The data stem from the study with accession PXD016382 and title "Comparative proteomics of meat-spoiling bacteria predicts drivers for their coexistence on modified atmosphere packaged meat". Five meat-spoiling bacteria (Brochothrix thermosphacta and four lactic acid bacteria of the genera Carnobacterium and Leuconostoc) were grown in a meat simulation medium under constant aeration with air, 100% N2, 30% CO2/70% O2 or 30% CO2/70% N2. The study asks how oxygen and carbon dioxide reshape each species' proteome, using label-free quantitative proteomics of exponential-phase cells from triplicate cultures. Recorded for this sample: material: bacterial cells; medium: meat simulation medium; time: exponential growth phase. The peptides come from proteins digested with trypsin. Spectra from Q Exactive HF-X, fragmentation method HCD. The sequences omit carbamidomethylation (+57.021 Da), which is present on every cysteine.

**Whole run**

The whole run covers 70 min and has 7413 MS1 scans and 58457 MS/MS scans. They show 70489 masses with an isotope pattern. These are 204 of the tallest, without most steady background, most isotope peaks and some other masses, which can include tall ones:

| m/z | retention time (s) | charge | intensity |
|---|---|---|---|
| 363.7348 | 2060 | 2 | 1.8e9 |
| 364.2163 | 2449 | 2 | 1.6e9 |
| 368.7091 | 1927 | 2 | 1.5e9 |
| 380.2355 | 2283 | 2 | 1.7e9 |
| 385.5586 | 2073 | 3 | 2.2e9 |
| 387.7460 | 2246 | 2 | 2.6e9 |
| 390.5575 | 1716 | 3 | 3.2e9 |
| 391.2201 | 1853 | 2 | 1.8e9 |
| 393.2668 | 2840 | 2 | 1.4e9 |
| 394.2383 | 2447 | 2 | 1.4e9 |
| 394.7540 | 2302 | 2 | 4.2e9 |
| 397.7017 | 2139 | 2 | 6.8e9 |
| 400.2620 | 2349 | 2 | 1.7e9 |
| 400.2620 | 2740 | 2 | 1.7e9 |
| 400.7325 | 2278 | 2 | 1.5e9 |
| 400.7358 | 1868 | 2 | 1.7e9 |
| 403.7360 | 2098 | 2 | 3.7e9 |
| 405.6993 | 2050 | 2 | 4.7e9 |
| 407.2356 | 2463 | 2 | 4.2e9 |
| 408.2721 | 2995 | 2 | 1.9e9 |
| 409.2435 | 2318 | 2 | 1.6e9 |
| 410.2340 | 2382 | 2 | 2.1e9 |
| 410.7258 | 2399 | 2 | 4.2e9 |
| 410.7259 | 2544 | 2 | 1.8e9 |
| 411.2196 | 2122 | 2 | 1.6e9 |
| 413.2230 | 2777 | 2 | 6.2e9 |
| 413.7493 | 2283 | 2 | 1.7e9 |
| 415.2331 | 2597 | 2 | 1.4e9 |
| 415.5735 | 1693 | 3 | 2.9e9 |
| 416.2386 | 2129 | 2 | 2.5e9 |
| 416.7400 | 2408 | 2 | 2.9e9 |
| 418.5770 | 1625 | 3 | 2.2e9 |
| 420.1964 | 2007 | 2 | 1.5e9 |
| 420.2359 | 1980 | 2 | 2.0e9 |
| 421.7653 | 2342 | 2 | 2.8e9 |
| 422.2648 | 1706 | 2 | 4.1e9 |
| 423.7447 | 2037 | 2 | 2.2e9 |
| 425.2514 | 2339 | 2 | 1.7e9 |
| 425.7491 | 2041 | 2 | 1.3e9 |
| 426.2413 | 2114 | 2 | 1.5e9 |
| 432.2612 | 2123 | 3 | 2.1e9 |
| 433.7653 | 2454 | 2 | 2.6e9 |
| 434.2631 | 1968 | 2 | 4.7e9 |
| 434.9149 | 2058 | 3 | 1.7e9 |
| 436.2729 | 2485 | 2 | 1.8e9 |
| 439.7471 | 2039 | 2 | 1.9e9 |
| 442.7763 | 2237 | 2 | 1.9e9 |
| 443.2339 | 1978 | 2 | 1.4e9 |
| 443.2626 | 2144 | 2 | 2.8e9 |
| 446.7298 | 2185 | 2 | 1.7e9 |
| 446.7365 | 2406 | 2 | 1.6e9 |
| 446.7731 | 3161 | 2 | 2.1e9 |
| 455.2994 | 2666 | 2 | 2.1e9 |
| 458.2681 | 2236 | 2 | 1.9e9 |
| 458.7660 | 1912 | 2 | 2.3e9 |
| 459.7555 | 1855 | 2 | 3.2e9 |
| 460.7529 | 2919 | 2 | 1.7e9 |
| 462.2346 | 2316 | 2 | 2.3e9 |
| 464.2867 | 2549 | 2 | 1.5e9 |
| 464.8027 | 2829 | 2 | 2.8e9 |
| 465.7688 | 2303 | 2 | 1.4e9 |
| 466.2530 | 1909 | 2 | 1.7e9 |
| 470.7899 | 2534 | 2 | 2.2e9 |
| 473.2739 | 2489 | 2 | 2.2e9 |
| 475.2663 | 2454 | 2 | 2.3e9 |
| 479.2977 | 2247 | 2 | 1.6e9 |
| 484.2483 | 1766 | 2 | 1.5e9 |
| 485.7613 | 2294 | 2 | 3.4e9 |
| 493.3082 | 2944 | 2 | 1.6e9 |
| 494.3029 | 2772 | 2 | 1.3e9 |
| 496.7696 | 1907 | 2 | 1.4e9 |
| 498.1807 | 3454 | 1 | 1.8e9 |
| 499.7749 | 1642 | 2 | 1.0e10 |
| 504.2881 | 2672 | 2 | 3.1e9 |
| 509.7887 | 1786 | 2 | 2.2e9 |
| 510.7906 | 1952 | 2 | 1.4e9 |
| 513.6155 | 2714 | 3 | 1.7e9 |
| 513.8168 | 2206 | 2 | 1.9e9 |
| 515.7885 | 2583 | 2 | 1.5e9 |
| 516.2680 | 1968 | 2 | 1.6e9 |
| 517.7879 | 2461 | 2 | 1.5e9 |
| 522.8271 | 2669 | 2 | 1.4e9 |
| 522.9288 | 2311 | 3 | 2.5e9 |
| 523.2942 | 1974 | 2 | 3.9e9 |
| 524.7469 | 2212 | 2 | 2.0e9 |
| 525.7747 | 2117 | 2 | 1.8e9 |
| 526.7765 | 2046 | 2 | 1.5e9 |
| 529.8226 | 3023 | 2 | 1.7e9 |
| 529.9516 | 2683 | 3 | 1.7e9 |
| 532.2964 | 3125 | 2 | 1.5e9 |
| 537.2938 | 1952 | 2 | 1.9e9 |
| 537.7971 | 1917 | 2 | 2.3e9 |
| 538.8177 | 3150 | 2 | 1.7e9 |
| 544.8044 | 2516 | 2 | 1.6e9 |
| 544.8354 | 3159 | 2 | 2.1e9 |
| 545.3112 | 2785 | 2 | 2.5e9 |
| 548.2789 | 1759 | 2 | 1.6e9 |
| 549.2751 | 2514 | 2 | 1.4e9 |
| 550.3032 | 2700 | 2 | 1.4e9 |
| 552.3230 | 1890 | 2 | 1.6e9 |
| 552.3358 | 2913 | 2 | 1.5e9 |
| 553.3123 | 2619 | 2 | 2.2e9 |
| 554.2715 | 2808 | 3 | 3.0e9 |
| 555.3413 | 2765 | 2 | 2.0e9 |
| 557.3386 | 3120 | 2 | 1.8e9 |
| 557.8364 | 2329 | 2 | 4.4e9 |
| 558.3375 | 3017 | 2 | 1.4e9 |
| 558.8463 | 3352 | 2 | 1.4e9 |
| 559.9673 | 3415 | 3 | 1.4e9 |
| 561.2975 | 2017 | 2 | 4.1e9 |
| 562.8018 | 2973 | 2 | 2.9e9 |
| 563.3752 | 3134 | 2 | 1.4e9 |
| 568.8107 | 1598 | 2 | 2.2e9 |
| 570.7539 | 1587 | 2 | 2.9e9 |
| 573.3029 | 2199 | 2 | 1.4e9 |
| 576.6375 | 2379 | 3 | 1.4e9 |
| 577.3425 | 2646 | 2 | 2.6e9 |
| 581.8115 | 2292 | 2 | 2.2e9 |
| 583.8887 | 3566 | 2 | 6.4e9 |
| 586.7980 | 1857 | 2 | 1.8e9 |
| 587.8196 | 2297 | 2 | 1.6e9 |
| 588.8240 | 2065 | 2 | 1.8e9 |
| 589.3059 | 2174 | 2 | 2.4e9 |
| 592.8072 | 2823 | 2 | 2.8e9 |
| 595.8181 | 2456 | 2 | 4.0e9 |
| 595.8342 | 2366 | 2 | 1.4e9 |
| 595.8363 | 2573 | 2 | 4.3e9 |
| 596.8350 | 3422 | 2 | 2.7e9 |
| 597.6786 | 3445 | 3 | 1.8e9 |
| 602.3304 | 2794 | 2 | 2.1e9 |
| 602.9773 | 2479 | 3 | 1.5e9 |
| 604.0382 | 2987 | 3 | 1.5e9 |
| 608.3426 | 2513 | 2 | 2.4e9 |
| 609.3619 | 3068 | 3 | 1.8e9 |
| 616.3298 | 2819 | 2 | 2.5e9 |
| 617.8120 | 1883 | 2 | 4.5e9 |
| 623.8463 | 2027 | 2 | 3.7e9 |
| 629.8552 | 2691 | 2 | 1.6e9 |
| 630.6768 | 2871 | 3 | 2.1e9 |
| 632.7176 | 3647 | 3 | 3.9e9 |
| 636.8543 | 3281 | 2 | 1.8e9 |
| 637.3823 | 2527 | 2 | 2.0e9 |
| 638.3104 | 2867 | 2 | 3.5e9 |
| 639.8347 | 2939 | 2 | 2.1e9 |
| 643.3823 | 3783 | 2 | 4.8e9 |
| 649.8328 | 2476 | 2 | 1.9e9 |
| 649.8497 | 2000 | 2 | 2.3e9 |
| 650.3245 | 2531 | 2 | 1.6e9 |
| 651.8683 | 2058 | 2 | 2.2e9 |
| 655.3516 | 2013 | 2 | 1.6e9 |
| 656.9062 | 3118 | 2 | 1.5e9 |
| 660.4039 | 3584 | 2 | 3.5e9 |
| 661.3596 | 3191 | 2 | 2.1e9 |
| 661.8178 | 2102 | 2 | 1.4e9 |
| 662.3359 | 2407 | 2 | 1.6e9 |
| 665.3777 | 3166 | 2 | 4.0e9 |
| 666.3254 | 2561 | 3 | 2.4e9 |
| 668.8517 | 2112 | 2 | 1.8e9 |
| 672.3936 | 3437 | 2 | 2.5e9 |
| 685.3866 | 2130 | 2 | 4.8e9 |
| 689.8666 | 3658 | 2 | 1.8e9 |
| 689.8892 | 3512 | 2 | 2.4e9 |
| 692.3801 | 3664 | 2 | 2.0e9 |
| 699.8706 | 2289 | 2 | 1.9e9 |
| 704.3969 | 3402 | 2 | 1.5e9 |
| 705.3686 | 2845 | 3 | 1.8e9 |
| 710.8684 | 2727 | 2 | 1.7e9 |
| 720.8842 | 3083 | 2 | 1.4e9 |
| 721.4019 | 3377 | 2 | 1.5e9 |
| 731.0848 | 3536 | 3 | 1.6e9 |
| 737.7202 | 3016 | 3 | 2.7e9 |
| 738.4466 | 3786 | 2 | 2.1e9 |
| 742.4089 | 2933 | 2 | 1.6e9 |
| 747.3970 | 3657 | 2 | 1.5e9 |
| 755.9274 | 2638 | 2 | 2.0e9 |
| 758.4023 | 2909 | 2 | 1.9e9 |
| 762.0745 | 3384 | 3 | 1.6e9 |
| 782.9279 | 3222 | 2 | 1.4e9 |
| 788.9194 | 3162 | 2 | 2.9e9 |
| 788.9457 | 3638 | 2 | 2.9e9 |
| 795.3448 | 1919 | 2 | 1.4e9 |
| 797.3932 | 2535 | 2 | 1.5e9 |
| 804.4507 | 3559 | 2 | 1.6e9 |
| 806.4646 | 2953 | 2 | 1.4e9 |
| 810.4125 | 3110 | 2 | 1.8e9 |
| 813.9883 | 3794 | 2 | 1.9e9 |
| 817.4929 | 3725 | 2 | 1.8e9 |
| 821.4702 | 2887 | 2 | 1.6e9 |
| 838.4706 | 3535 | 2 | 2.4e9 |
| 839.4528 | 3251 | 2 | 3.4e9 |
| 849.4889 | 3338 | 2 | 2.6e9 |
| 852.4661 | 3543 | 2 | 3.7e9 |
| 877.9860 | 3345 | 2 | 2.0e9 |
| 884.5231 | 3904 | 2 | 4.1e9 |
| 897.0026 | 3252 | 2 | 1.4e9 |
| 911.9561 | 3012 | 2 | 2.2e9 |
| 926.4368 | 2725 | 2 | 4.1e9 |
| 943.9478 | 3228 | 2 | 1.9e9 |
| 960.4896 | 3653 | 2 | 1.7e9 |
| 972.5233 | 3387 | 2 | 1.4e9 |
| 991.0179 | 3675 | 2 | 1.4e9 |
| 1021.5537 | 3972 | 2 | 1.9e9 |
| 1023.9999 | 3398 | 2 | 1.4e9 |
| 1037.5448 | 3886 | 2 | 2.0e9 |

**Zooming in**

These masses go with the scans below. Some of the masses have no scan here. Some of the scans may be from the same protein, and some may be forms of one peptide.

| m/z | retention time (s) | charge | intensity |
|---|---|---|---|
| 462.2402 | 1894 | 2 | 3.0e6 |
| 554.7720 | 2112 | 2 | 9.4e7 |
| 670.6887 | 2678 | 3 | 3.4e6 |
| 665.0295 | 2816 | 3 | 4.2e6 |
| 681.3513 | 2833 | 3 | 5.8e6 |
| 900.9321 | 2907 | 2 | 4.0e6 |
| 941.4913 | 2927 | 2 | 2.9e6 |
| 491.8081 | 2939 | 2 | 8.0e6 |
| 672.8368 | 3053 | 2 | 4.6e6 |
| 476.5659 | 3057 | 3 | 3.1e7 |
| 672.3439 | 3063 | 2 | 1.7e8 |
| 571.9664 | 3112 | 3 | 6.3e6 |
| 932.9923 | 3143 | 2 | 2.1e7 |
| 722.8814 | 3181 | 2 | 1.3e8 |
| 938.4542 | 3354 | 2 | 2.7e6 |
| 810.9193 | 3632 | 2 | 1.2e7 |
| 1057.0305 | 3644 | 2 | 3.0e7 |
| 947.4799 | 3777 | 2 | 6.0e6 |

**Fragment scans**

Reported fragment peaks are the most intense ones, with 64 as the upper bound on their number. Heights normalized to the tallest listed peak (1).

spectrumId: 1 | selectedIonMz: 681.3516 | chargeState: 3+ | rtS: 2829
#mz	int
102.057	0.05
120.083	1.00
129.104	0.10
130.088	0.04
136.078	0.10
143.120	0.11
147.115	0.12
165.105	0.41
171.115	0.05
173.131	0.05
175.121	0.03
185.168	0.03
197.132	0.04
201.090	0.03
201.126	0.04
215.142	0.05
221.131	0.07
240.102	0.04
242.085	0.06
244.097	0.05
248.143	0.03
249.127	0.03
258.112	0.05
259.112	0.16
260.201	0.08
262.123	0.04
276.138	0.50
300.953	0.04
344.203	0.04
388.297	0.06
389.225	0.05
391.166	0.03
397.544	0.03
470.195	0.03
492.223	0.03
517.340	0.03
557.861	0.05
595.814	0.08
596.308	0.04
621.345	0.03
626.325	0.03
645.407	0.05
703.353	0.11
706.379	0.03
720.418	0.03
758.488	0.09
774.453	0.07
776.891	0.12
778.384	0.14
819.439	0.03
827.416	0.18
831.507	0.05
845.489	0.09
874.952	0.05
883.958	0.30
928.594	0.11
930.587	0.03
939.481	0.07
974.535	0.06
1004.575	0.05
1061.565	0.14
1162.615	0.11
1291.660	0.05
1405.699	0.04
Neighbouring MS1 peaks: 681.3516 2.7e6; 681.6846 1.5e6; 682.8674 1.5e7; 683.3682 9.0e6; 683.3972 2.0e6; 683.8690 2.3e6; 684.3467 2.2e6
Peak labels:
ion	m/z
y1 +K	147.115
y2 +L	260.201
y3 +K	388.297
y4 +E	517.340
y5 +Q	645.407
y6 +E	774.453
y7 +A	845.489
y8 +E	974.535
y9 +S	1061.565
y10 +T	1162.615
y11 +E	1291.660
y12 +N	1405.699
y12²⁺	703.353
y13²⁺ +F	776.891
y14²⁺ +T	827.416
y15²⁺ +L	883.958
b2 +FQ	276.138
b3 +L	389.225
y1-H2O	129.104
y1-NH3	130.088
y15-H2O²⁺	874.952
b2-NH3	259.112
a2	248.143
internal LT-H2O	197.132
internal EA	201.090
internal LT	215.142
internal TF-CO	221.131
internal EQ-H2O	240.102
internal NE	244.097
internal TF	249.127
internal EQ	258.112
internal FN	262.123
internal FNE	391.166
imm. E	102.057
imm. F	120.083
Assignment: FQLTFNETSEAEQEKLK, 0.99
Source protein: Ribonucleoside-diphosphate reductase subunit beta (CNY62_10780, A0A291KHW6)

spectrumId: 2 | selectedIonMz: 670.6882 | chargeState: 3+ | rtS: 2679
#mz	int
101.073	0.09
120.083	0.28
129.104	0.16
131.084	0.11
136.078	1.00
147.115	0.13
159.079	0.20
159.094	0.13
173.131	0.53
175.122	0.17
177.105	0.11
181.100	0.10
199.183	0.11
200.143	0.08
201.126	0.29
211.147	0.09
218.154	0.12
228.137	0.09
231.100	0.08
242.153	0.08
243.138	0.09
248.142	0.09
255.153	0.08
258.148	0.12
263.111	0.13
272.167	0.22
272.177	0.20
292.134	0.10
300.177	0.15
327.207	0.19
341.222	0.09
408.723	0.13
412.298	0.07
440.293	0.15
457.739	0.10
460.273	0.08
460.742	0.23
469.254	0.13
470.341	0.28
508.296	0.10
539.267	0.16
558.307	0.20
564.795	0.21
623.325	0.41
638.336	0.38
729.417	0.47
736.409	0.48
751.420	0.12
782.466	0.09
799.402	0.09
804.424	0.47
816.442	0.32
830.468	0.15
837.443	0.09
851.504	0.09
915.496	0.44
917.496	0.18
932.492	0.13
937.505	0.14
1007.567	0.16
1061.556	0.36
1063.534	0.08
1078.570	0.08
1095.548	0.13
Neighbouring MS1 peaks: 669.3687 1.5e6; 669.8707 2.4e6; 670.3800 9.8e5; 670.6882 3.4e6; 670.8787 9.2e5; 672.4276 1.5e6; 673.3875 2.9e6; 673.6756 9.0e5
Peak labels:
ion	m/z
y1 +K	147.115
y2 +A	218.154
y8	804.424
y9 +Q	932.492
y10 +Y	1095.548
b2 +KA	200.143
b4 +LM(ox)	460.273
b7 +INE	816.442
b7²⁺	408.723
b8 +V	915.496
b9 +Y	1078.570
y1-H2O	129.104
y2-NH3	201.126
y9-H2O²⁺	457.739
y10-H2O²⁺	539.267
b7-NH3	799.402
b9-NH3	1061.556
imm. Q	101.073
imm. Y	136.078
Assignment: KALM(ox)INEVYQN(deam)GTALEAK, 0.45
Source protein: Ribonucleoside-diphosphate reductase subunit beta (CNY62_10780, A0A291KHW6), if the peptide is right

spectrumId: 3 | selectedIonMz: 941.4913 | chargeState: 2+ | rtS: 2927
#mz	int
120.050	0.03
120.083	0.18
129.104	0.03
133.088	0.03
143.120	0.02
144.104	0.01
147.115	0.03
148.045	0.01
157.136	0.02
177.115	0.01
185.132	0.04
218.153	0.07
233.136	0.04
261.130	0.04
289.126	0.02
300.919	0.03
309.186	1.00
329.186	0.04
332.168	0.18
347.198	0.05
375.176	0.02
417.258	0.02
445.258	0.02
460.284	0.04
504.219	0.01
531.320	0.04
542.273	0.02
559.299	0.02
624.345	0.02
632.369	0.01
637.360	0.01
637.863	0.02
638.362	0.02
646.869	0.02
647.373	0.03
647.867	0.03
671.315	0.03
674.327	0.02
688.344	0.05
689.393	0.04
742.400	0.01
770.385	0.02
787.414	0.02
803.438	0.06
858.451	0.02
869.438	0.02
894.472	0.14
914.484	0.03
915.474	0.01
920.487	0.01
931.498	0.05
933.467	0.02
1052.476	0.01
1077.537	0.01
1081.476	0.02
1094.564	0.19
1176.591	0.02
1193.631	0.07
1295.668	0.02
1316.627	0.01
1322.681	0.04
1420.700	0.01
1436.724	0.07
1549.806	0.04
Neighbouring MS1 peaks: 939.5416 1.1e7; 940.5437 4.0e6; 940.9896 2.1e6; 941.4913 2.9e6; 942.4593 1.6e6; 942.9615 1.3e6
Peak labels:
ion	m/z
y1 +K	147.115
y2 +A	218.153
y3 +E	347.198
y4 +L	460.284
y5 +A	531.320
y6 +T	632.369
y7 +G	689.393
y8 +N	803.438
y9 +Q	931.498
y10 +Y	1094.564
y11 +V	1193.631
y12 +E	1322.681
y13 +N	1436.724
y14 +I	1549.806
b2 +AL	185.132
b3 +M(ox)	332.168
b4 +I	445.258
b5 +N	559.299
b6 +E	688.344
b7 +V	787.414
y1-H2O	129.104
y3-H2O	329.186
y10-NH3	1077.537
b5-NH3	542.273
b6-CH4SO	624.345
b6-NH3	671.315
b7-NH3	770.385
a2	157.136
a4	417.258
internal M(ox)IN	375.176
internal M(ox)INE	504.219
Assignment: ALM(ox)INEVYQNGTALEAK selected as M+1, 0.99
Source protein: Ribonucleoside-diphosphate reductase subunit beta (CNY62_10780, A0A291KHW6)

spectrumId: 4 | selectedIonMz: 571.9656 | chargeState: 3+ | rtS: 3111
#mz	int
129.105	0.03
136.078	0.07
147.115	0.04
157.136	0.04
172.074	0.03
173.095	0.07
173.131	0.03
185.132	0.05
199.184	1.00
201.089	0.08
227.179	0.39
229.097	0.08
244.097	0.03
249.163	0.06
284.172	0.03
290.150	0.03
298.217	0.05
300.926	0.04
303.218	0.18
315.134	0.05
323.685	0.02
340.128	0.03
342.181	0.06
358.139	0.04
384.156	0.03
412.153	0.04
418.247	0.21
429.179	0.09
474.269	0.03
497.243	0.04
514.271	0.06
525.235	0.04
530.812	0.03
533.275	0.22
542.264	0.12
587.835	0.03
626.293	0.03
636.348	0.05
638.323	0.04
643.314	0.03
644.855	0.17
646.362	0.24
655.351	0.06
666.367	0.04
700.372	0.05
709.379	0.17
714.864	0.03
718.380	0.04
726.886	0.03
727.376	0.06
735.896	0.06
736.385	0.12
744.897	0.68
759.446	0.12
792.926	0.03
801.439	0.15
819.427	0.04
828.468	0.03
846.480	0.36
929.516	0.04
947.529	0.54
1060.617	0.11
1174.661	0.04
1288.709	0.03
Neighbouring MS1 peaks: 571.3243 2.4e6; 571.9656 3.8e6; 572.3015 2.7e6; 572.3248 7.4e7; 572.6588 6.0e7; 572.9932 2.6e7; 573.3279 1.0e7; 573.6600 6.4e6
Peak labels:
ion	m/z
y1 +K	147.115
y5	646.362
y5²⁺	323.685
y7 +IS	846.480
y9 +TL	1060.617
y9²⁺	530.812
y1-H2O	129.105
y7-H2O	828.468
y11-NH3²⁺	636.348
imm. Y	136.078
Assignment: DYFDLTLISKENQK, 0.45 / DYFDLLTISKENQK, 0.15
The order of two neighbouring residues is in doubt.
Source protein: RNA polymerase recycling motor HelD (helD, A0AAW9JSN7, Carnobacterium maltaromaticum), if the peptide is right
Probable second peptide in the scan: LLAENNLTSLIDDRK (3+), giving b2 227.179, b3 298.217, y2 303.218, y3 418.247, y4 533.275, b6 655.351, y6 759.446, y8 947.529, y10 1174.661, y11 1288.709

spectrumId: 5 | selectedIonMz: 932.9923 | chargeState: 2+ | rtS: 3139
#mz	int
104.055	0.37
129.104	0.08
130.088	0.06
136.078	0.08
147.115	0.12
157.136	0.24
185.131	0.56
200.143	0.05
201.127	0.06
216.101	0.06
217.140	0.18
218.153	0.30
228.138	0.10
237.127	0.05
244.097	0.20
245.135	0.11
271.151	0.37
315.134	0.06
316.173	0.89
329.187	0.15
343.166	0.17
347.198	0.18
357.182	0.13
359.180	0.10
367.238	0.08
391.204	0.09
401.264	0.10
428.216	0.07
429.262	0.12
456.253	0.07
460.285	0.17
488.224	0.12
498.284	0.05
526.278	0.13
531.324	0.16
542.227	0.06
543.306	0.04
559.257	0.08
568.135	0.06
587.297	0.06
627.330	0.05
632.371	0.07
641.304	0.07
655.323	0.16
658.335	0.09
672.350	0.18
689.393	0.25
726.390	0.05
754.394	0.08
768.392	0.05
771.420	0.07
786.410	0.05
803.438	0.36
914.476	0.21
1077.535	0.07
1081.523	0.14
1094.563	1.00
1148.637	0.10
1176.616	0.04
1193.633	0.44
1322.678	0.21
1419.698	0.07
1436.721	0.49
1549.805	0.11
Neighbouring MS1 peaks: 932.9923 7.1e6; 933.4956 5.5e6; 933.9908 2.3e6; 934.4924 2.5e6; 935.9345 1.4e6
Peak labels:
ion	m/z
y1 +K	147.115
y2 +A	218.153
y3 +E	347.198
y4 +L	460.285
y5 +A	531.324
y6 +T	632.371
y7 +G	689.393
y8 +N	803.438
y10 +YQ	1094.563
y11 +V	1193.633
y12 +E	1322.678
y13 +N	1436.721
y14 +I	1549.805
b2 +AL	185.131
b3 +M	316.173
b4 +I	429.262
b5 +N	543.306
b6 +E	672.350
b7 +V	771.420
y1-H2O	129.104
y1-NH3	130.088
y2-H2O	200.143
y2-NH3	201.127
y3-H2O	329.187
y8-NH3	786.410
y9-NH3	914.476
y10-NH3	1077.535
y11-NH3	1176.616
y13-NH3	1419.698
b5-NH3	526.278
b6-NH3	655.323
b7-NH3	754.394
a2	157.136
a4	401.264
internal NE-CO	216.101
internal LM-CO	217.140
internal IN	228.138
internal NE	244.097
internal LM	245.135
internal NEV	343.166
internal INE	357.182
internal MIN	359.180
internal VYQ	391.204
internal INEV	456.253
internal MINE	488.224
imm. M	104.055
imm. Y	136.078
Assignment: ALMINEVYQNGTALEAK, 0.99
Source protein: Ribonucleoside-diphosphate reductase subunit beta (CNY62_10780, A0A291KHW6)

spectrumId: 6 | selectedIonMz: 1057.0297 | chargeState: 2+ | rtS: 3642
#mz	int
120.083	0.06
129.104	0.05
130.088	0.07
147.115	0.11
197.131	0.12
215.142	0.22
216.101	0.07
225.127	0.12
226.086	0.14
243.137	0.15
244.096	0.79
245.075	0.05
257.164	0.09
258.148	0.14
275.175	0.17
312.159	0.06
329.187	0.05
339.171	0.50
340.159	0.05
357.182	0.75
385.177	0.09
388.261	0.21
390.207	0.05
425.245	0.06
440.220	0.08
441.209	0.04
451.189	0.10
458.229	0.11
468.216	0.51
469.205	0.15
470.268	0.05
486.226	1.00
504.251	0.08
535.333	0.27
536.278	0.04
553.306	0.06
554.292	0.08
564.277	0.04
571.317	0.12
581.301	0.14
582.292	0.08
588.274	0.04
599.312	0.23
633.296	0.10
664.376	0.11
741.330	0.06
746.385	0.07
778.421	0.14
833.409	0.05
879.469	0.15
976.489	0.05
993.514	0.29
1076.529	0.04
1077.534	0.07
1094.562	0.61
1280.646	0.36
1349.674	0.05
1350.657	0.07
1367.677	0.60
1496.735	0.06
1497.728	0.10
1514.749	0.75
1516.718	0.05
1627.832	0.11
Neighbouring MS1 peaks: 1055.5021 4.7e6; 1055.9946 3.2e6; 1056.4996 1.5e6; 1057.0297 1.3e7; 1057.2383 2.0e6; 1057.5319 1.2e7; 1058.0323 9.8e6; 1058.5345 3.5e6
Peak labels:
ion	m/z
y1 +K	147.115
y2 +Q	275.175
y3 +L	388.261
y4 +F	535.333
y5 +E	664.376
y6 +N	778.421
y7 +T	879.469
y8 +N	993.514
y9 +T	1094.562
y10 +W	1280.646
y11 +S	1367.677
y12 +F	1514.749
y13 +I	1627.832
b2 +EI	243.137
b3 +N	357.182
b4 +E	486.226
b5 +I	599.312
b6 +F	746.385
b7 +S	833.409
y1-H2O	129.104
y1-NH3	130.088
y2-H2O	257.164
y2-NH3	258.148
y8-NH3	976.489
y9-NH3	1077.534
y11-H2O	1349.674
y11-NH3	1350.657
y12-H2O	1496.735
y12-NH3	1497.728
b2-H2O	225.127
b3-H2O	339.171
b3-NH3	340.159
b4-H2O	468.216
b5-H2O	581.301
a2	215.142
a3	329.187
a4	458.229
a5	571.317
internal TN	216.101
internal NE-H2O	226.086
internal NE	244.096
internal EIF	390.207
internal INEI	470.268
internal NEIF	504.251
imm. F	120.083
Assignment: EINEIFSWTNTNEFLQK, 0.99
Source protein: Ribonucleoside-diphosphate reductase subunit beta (CNY62_10780, A0A291KHW6)

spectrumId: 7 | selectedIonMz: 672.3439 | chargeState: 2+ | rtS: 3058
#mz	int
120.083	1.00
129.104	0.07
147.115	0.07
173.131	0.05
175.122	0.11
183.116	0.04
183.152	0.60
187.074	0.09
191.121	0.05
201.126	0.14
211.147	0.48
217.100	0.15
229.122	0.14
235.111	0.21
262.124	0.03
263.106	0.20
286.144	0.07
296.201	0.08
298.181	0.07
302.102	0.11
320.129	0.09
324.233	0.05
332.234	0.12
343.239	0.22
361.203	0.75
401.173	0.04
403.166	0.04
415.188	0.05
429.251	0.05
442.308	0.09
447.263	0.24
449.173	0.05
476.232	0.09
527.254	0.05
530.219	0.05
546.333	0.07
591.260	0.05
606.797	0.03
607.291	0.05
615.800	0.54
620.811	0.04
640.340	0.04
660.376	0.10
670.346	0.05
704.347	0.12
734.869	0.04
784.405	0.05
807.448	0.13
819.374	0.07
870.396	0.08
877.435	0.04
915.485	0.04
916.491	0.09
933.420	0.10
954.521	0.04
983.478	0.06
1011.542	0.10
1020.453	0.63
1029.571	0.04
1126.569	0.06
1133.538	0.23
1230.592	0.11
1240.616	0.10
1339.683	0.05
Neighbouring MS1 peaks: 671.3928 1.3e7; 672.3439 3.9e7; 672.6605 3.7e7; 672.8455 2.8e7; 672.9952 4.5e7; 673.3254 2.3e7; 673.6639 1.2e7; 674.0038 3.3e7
Peak labels:
ion	m/z
y1 +R	175.122
y2 +W	361.203
y3 +D	476.232
y4 +D	591.260
y5 +L	704.347
y6 +D	819.374
y7 +N	933.420
y8 +S	1020.453
y9 +I	1133.538
y10 +P	1230.592
y10²⁺	615.800
b2 +IP	211.147
b3 +I	324.233
b6 +SND	640.340
b9 +LDD	983.478
y10-H2O²⁺	606.797
y10-NH3²⁺	607.291
a2	183.152
internal IS-CO	173.131
internal IS-H2O	183.116
internal IS	201.126
internal DL	229.122
internal PIS	298.181
internal PISND	527.254
Assignment: IPISNDLDDWR, 0.99
Source protein: Ribonucleoside-diphosphate reductase subunit beta (CNY62_10780, A0A291KHW6)

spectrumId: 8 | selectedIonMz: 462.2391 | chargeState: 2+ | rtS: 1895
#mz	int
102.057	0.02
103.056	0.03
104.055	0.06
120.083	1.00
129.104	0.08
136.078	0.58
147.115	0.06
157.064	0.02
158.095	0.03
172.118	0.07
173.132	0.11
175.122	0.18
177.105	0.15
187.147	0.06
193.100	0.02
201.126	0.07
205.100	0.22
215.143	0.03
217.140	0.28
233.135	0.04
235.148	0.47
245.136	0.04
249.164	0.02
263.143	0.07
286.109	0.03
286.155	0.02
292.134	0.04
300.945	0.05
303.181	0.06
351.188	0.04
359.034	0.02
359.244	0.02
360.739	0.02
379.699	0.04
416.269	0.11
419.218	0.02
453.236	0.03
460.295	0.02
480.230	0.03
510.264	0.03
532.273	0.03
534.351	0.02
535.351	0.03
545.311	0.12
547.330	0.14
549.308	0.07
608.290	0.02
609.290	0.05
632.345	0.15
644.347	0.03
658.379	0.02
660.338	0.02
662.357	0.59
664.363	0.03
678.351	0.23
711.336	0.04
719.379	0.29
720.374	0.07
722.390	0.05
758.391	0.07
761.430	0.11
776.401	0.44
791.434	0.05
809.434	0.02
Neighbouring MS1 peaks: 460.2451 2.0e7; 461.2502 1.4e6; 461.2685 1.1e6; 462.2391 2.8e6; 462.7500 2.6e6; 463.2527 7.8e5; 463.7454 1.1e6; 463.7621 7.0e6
Peak labels: -
Assignment: none found

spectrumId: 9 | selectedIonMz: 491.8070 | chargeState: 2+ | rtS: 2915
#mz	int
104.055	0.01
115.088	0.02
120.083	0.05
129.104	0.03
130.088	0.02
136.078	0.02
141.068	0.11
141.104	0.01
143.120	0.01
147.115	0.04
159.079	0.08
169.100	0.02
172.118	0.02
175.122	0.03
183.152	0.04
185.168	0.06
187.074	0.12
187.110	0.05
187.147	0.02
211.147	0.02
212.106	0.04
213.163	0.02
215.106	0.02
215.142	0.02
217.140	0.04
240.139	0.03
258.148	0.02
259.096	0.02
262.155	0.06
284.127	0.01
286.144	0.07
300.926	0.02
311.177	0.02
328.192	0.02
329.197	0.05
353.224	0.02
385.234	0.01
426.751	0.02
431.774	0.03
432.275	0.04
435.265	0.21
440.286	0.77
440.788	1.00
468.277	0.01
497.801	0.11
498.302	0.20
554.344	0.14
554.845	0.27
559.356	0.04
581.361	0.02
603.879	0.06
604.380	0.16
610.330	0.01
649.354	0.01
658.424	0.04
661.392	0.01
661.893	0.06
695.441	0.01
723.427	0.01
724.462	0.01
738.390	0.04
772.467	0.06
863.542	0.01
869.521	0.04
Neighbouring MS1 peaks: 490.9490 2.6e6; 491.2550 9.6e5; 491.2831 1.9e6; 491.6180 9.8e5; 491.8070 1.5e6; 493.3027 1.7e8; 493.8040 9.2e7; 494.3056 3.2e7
Peak labels:
ion	m/z
y1 +K	147.115
y5	559.356
y6 +V	658.424
y7 +N	772.467
y8 +P	869.521
y8²⁺	435.265
b2 +LP	211.147
y1-H2O	129.104
y1-NH3	130.088
y8-NH3²⁺	426.751
a2	183.152
Assignment: LPNVAEVIK, 0.90
Source protein: Ribonucleoside-diphosphate reductase subunit beta (CNY62_10780, A0A291KHW6)

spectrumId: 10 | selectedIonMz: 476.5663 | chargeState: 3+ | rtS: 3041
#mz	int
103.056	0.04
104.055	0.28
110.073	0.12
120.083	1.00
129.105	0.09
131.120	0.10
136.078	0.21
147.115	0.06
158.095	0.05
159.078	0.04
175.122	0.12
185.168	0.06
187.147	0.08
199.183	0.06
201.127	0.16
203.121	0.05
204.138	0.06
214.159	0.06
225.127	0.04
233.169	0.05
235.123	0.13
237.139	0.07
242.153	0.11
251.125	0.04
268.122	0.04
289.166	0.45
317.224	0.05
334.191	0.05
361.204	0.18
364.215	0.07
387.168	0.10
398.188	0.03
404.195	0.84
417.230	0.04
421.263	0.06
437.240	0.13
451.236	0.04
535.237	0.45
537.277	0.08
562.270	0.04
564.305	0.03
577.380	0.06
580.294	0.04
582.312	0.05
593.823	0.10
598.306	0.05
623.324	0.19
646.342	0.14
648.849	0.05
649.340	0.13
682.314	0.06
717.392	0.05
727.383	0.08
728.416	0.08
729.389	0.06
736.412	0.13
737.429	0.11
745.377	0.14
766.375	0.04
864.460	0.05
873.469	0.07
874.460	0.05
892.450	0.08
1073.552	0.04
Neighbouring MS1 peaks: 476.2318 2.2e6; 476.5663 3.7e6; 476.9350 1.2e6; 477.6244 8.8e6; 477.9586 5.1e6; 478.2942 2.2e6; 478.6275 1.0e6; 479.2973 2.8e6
Peak labels: -
Assignment: not identified

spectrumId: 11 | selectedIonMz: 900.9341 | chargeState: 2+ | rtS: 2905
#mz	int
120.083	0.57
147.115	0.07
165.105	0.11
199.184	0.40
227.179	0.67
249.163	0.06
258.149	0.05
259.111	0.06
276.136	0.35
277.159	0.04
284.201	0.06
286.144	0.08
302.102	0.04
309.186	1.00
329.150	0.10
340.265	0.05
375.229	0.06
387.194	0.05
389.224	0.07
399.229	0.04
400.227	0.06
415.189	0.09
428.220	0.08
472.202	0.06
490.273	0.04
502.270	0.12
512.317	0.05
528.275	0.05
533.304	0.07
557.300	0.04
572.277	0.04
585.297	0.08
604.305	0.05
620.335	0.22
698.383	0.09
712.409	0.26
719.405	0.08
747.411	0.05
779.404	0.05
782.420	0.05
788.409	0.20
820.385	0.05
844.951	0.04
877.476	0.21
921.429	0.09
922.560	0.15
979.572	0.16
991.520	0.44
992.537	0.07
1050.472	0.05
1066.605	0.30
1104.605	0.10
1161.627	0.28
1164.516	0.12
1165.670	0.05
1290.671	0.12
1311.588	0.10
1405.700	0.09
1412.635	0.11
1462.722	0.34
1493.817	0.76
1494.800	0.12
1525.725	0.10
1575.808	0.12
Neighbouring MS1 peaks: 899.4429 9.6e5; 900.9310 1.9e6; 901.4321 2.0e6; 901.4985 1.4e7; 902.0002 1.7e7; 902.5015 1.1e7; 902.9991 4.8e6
Compared with scan 1, the neutral mass is about 241.18 Da lighter. Shared peaks include scan 1's b2, b3 and y1. Shifted by that mass: scan 1's y7 to 604.305 (y5 here), y9 to 820.385 (y7 here), y10 to 921.429 (y8 here), y11 to 1050.472 (y9 here), y12 to 1164.516 (y10 here).
Peak labels:
ion	m/z
y1 +K	147.115
y5	604.305
y7 +SE	820.385
y8 +T	921.429
y9 +E	1050.472
y10 +N	1164.516
y11 +F	1311.588
y12 +T	1412.635
y13 +L	1525.725
b2 +FQ	276.136
b3 +L	389.224
b4 +T	490.273
y2-H2O	258.149
y3-NH3	387.194
b2-NH3	259.111
imm. F	120.083
Assignment: FQLTFNETSEAEQEK, 0.99
Source protein: Ribonucleoside-diphosphate reductase subunit beta (CNY62_10780, A0A291KHW6)

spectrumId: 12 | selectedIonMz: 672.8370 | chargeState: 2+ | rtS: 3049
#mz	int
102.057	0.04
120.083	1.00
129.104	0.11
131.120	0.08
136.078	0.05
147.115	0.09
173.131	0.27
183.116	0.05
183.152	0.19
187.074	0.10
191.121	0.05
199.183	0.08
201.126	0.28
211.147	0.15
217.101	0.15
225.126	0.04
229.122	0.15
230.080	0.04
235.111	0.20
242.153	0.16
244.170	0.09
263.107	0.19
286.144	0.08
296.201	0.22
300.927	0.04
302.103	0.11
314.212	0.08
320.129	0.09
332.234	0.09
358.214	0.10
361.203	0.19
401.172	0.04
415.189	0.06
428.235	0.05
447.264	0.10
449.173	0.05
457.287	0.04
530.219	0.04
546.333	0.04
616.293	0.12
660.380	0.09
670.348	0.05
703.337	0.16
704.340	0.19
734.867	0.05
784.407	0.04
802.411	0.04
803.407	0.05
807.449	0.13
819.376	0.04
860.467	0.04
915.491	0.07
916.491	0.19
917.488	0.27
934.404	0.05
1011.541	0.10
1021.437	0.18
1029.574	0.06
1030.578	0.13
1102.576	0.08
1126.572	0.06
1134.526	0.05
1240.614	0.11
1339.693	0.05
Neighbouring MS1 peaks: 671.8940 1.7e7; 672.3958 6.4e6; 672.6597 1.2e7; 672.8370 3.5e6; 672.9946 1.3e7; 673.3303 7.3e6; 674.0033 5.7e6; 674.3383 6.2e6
Relative to scan 7, the neutral mass is about 0.99 Da heavier. Recurring here: that scan's b2, y2, y5 and y6. Shifted by that mass, divided by the ion's charge: scan 7's y7 to 934.404, y8 to 1021.437, y9 to 1134.526, y10²⁺ to 616.293.
Peak labels:
ion	m/z
y2 +WR	361.203
y5 +LDD	704.340
y6 +D	819.376
y7 +N(deam)	934.404
y8 +S	1021.437
y9 +I	1134.526
y10²⁺ +P	616.293
b2 +IP	211.147
a2	183.152
Assignment: IPISN(deam)DLDDWR, 0.99
Source protein: Ribonucleoside-diphosphate reductase subunit beta (CNY62_10780, A0A291KHW6)

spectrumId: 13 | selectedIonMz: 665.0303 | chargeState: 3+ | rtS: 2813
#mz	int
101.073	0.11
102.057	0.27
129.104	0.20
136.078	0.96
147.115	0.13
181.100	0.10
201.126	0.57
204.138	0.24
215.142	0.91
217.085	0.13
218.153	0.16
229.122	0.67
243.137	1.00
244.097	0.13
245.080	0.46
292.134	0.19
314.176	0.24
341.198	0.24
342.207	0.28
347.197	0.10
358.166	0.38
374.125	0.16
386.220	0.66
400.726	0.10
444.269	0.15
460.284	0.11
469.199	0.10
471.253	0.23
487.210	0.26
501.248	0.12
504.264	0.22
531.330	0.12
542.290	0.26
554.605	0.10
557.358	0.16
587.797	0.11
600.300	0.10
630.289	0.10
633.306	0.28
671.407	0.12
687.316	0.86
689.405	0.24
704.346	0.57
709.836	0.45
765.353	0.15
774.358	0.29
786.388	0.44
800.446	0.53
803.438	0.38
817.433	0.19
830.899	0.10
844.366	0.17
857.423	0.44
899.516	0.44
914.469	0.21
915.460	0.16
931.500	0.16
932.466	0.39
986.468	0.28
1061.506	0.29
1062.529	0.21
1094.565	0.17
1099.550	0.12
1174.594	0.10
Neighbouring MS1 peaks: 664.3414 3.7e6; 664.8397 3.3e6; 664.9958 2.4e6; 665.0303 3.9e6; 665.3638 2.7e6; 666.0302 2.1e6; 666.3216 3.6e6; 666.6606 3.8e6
Against scan 5, this peptide measures about 128.10 Da heavier. Shared peaks include that scan's y1, y2, y3, y4, y8 and y10. Shifted by that mass: scan 5's b3 to 444.269 (b4 here), b4 to 557.358 (b5 here), b5 to 671.407 (b6 here), b6 to 800.446 (b7 here), b7 to 899.516 (b8 here).
Peak labels:
ion	m/z
y1 +K	147.115
y2 +A	218.153
y3 +E	347.197
y4 +L	460.284
y8	803.438
y9 +Q	931.500
y10 +Y	1094.565
b4	444.269
b5 +I	557.358
b6 +N	671.407
b7 +E	800.446
b7²⁺	400.726
b8 +V	899.516
y1-H2O	129.104
y2-NH3	201.126
y9-NH3	914.469
internal ALE	314.176
imm. Q	101.073
imm. E	102.057
imm. Y	136.078
Assignment: KALMINEVYQNGTALEAK, 0.99
Source protein: Ribonucleoside-diphosphate reductase subunit beta (CNY62_10780, A0A291KHW6)
Probable second peptide in the scan: DILEAVGEDPNR (2+), giving b2 229.122, b3 342.207, y3 386.220, b4 471.253, y4 501.248, b5 542.290, y5 630.289, y6 687.316, y7 786.388, y8 857.423, y9 986.468, y10 1099.550

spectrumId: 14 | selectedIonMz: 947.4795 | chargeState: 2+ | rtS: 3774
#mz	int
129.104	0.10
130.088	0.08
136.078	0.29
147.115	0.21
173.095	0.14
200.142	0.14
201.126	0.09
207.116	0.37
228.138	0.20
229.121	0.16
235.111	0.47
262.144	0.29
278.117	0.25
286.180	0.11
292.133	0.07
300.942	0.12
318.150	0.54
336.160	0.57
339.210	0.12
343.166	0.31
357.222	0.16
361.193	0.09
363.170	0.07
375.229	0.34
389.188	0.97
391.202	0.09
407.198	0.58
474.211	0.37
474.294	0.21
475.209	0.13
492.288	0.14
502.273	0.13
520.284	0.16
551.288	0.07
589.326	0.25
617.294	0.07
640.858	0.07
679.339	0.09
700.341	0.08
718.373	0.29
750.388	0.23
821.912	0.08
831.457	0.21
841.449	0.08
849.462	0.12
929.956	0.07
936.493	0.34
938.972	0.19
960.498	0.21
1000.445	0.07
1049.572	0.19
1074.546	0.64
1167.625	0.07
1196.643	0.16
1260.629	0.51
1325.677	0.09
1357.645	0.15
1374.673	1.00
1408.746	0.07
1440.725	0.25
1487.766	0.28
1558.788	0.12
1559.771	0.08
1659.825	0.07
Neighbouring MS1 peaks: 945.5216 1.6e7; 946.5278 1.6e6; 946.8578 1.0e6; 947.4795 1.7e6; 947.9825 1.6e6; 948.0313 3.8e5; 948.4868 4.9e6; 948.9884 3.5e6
Peak labels:
ion	m/z
y1 +K	147.115
y2 +D	262.144
y3 +L	375.229
y4 +V	474.294
y5 +D	589.326
y6 +E	718.373
y7 +I	831.457
y8 +E	960.498
y9 +N	1074.546
y10 +W	1260.629
y11 +N	1374.673
y12 +I	1487.766
y13 +A	1558.788
b2 +AY	235.111
b3 +T	336.160
b4 +A	407.198
b5 +I	520.284
y1-H2O	129.104
y1-NH3	130.088
y3-H2O	357.222
y11-NH3	1357.645
y14-NH3²⁺	821.912
b3-H2O	318.150
b4-H2O	389.188
b5-H2O	502.273
a2	207.116
a5	492.288
precursor-NH3²⁺	938.972
internal TA	173.095
internal IN-CO	200.142
internal LD-CO	201.126
internal IN	228.138
internal LD	229.121
internal TAI	286.180
imm. Y	136.078
Assignment: AYTAINWNEIEDVLDK, 0.99
Source protein: Ribonucleoside-diphosphate reductase subunit beta (CNY62_10780, A0A291KHW6)

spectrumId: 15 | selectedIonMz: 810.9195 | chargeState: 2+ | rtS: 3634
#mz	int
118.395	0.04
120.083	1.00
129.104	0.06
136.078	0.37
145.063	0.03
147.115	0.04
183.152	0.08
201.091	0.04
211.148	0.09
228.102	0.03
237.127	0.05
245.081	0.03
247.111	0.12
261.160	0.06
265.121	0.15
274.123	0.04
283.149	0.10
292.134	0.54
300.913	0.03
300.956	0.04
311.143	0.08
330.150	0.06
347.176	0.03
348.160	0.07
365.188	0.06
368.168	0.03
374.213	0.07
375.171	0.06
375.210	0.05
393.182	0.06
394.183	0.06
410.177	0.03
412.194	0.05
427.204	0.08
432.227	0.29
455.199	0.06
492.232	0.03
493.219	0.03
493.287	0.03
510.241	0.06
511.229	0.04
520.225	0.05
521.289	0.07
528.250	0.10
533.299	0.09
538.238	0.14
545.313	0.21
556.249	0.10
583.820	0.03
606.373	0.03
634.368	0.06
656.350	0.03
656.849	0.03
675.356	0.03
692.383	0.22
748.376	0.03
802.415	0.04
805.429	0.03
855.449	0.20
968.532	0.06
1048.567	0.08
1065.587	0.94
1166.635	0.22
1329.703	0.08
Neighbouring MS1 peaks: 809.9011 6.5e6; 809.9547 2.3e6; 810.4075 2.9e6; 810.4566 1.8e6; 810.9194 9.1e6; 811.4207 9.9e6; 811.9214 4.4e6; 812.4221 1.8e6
Peak labels:
ion	m/z
y1 +K	147.115
y2 +N	261.160
y4 +GN	432.227
y5 +L	545.313
y6 +F	692.383
y7 +Y	855.449
y8 +L	968.532
y9 +P	1065.587
y9²⁺	533.299
y10 +T	1166.635
y10²⁺	583.820
y11 +Y	1329.703
b2 +SG	145.063
b3 +F	292.134
b4 +Y	455.199
b5 +T	556.249
y1-H2O	129.104
y6-NH3	675.356
y9-NH3	1048.567
y11-H2O²⁺	656.350
y11-NH3²⁺	656.849
b3-H2O	274.123
b5-H2O	538.238
b7-H2O	748.376
a4	427.204
a5	528.250
internal PL-CO	183.152
internal PL	211.148
internal YT-CO	237.127
internal YT-H2O	247.111
internal YT	265.121
internal FY-CO	283.149
internal FY	311.143
internal GFY	368.168
internal PLY	374.213
internal FYT-H2O	394.183
internal FYT	412.194
internal PLYFL	634.368
imm. F	120.083
imm. Y	136.078
Assignment: SGFYTPLYFLGNNK, 0.99
Source protein: Ribonucleoside-diphosphate reductase subunit beta (CNY62_10780, A0A291KHW6)

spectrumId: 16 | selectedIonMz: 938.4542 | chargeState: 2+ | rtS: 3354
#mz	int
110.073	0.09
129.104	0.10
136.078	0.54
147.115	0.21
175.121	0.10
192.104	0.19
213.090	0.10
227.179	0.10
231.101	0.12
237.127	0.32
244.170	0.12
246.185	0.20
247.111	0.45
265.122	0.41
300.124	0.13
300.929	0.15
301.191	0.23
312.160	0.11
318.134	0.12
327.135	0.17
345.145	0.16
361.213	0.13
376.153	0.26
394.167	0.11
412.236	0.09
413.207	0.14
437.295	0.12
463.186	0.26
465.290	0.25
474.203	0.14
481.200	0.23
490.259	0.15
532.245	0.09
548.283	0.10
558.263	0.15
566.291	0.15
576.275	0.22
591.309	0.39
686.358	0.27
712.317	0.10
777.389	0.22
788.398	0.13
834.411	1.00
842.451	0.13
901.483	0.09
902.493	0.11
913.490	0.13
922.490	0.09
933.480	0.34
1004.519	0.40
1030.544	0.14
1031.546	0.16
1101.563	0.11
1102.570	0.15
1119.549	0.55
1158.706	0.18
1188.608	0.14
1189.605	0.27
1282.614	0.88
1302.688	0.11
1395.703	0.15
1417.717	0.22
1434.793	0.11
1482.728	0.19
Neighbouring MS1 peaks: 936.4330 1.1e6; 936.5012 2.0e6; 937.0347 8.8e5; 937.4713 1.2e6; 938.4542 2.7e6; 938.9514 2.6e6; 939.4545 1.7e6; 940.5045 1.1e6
Peak labels:
ion	m/z
y1 +K	147.115
y2 +V	246.185
y3 +D	361.213
y4 +E	490.259
y5 +T	591.309
y6 +W	777.389
y7 +G	834.411
y8 +V	933.480
y9 +A	1004.519
y10 +D	1119.549
y11 +Y	1282.614
y12 +L	1395.703
y13 +S	1482.728
b2 +YT	265.122
b3 +E	394.167
b4 +S	481.200
y1-H2O	129.104
b2-H2O	247.111
b3-H2O	376.153
b4-H2O	463.186
b5-H2O	576.275
a2	237.127
internal TE-H2O	213.090
internal TE	231.101
internal TES-H2O	300.124
internal TES	318.134
internal GWTE	474.203
imm. Y	136.078
Assignment: YTESLYDAVGWTEDVK, 0.99
Source protein: Ribonucleoside-diphosphate reductase subunit beta (CNY62_10780, A0A291KHW6)

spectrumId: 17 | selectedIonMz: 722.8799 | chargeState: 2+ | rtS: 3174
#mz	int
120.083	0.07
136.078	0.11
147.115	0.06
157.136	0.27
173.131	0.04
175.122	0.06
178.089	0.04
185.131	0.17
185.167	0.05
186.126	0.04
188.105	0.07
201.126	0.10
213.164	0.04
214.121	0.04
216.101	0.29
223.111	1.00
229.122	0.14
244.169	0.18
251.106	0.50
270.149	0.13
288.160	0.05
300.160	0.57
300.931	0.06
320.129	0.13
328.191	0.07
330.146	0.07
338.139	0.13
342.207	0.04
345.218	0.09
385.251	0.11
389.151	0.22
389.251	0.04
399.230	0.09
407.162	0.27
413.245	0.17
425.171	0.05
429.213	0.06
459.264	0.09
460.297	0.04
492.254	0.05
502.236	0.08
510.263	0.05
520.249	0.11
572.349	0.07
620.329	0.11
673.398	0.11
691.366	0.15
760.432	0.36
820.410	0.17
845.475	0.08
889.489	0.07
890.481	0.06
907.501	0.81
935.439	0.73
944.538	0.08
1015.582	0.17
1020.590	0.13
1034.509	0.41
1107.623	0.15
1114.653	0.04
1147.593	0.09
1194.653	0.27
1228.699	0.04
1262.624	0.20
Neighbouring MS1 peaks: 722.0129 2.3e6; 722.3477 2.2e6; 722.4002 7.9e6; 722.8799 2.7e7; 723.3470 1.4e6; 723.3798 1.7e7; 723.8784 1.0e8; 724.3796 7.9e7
Peak labels:
ion	m/z
y1 +K	147.115
y2 +P	244.169
y3 +T	345.218
y4 +N	459.264
y5 +L	572.349
y6 +T	673.398
y7 +S	760.432
y8 +F	907.501
y9 +I	1020.590
y10 +S	1107.623
y11 +S	1194.653
b2 +SY	251.106
b3 +S	338.139
b4 +S	425.171
y3-NH3	328.191
y8-H2O	889.489
y8-NH3	890.481
b3-H2O	320.129
b4-H2O	407.162
b5-H2O	520.249
a2	223.111
internal SI-CO	173.131
internal NT-CO	188.105
internal SI	201.126
internal NT	216.101
internal SSI-H2O	270.149
internal SSI	288.160
imm. F	120.083
imm. Y	136.078
Assignment: SYSSIFSTLNTPK, 0.99
Source protein: Ribonucleoside-diphosphate reductase subunit beta (CNY62_10780, A0A291KHW6)
Probable second peptide in the scan: AIDLVDEACATIR (2+), giving y1 175.122, b2 185.131, b3 300.160, b4 413.245, y4 460.297, y5 620.329, y6 691.366, y7 820.410, y8 935.439, y9 1034.509, y10 1147.593, y11 1262.624

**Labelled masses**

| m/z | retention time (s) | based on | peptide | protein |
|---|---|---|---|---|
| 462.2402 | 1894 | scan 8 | unlabelled | - |
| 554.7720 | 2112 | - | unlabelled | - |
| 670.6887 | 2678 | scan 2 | KALM(ox)INEVYQN(deam)GTALEAK (only a guess) | Ribonucleoside-diphosphate reductase subunit beta (A0A291KHW6), if the peptide is right |
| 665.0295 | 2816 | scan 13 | KALMINEVYQNGTALEAK | Ribonucleoside-diphosphate reductase subunit beta (A0A291KHW6) |
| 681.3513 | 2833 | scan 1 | FQLTFNETSEAEQEKLK | Ribonucleoside-diphosphate reductase subunit beta (A0A291KHW6) |
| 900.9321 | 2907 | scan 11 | FQLTFNETSEAEQEK | Ribonucleoside-diphosphate reductase subunit beta (A0A291KHW6) |
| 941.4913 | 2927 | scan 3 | ALM(ox)INEVYQNGTALEAK selected as M+1 | Ribonucleoside-diphosphate reductase subunit beta (A0A291KHW6) |
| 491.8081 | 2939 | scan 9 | LPNVAEVIK | Ribonucleoside-diphosphate reductase subunit beta (A0A291KHW6) |
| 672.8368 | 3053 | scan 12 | IPISN(deam)DLDDWR | Ribonucleoside-diphosphate reductase subunit beta (A0A291KHW6) |
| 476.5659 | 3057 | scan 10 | unlabelled | - |
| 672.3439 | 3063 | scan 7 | IPISNDLDDWR | Ribonucleoside-diphosphate reductase subunit beta (A0A291KHW6) |
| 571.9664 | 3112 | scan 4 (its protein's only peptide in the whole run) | DYFDLTLISKENQK (only a guess) | helD, if the peptide is right (rests on one peptide) |
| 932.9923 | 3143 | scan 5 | ALMINEVYQNGTALEAK | Ribonucleoside-diphosphate reductase subunit beta (A0A291KHW6) |
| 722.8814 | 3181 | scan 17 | SYSSIFSTLNTPK | Ribonucleoside-diphosphate reductase subunit beta (A0A291KHW6) |
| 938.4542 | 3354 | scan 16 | YTESLYDAVGWTEDVK | Ribonucleoside-diphosphate reductase subunit beta (A0A291KHW6) |
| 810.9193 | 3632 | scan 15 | SGFYTPLYFLGNNK | Ribonucleoside-diphosphate reductase subunit beta (A0A291KHW6) |
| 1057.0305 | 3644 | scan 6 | EINEIFSWTNTNEFLQK | Ribonucleoside-diphosphate reductase subunit beta (A0A291KHW6) |
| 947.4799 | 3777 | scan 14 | AYTAINWNEIEDVLDK | Ribonucleoside-diphosphate reductase subunit beta (A0A291KHW6) |

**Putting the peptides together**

- Scans 1, 3, 5, 6, 7, 9, 11, 12, 13, 14, 15, 16 and 17: 11 peptides of Ribonucleoside-diphosphate reductase subunit beta (CNY62_10780, A0A291KHW6). These scans cover residues 34-49, 65-75, 133-180, 193-215, 232-248 and 265-280 of its 347 residues. Scan 2 may belong here too.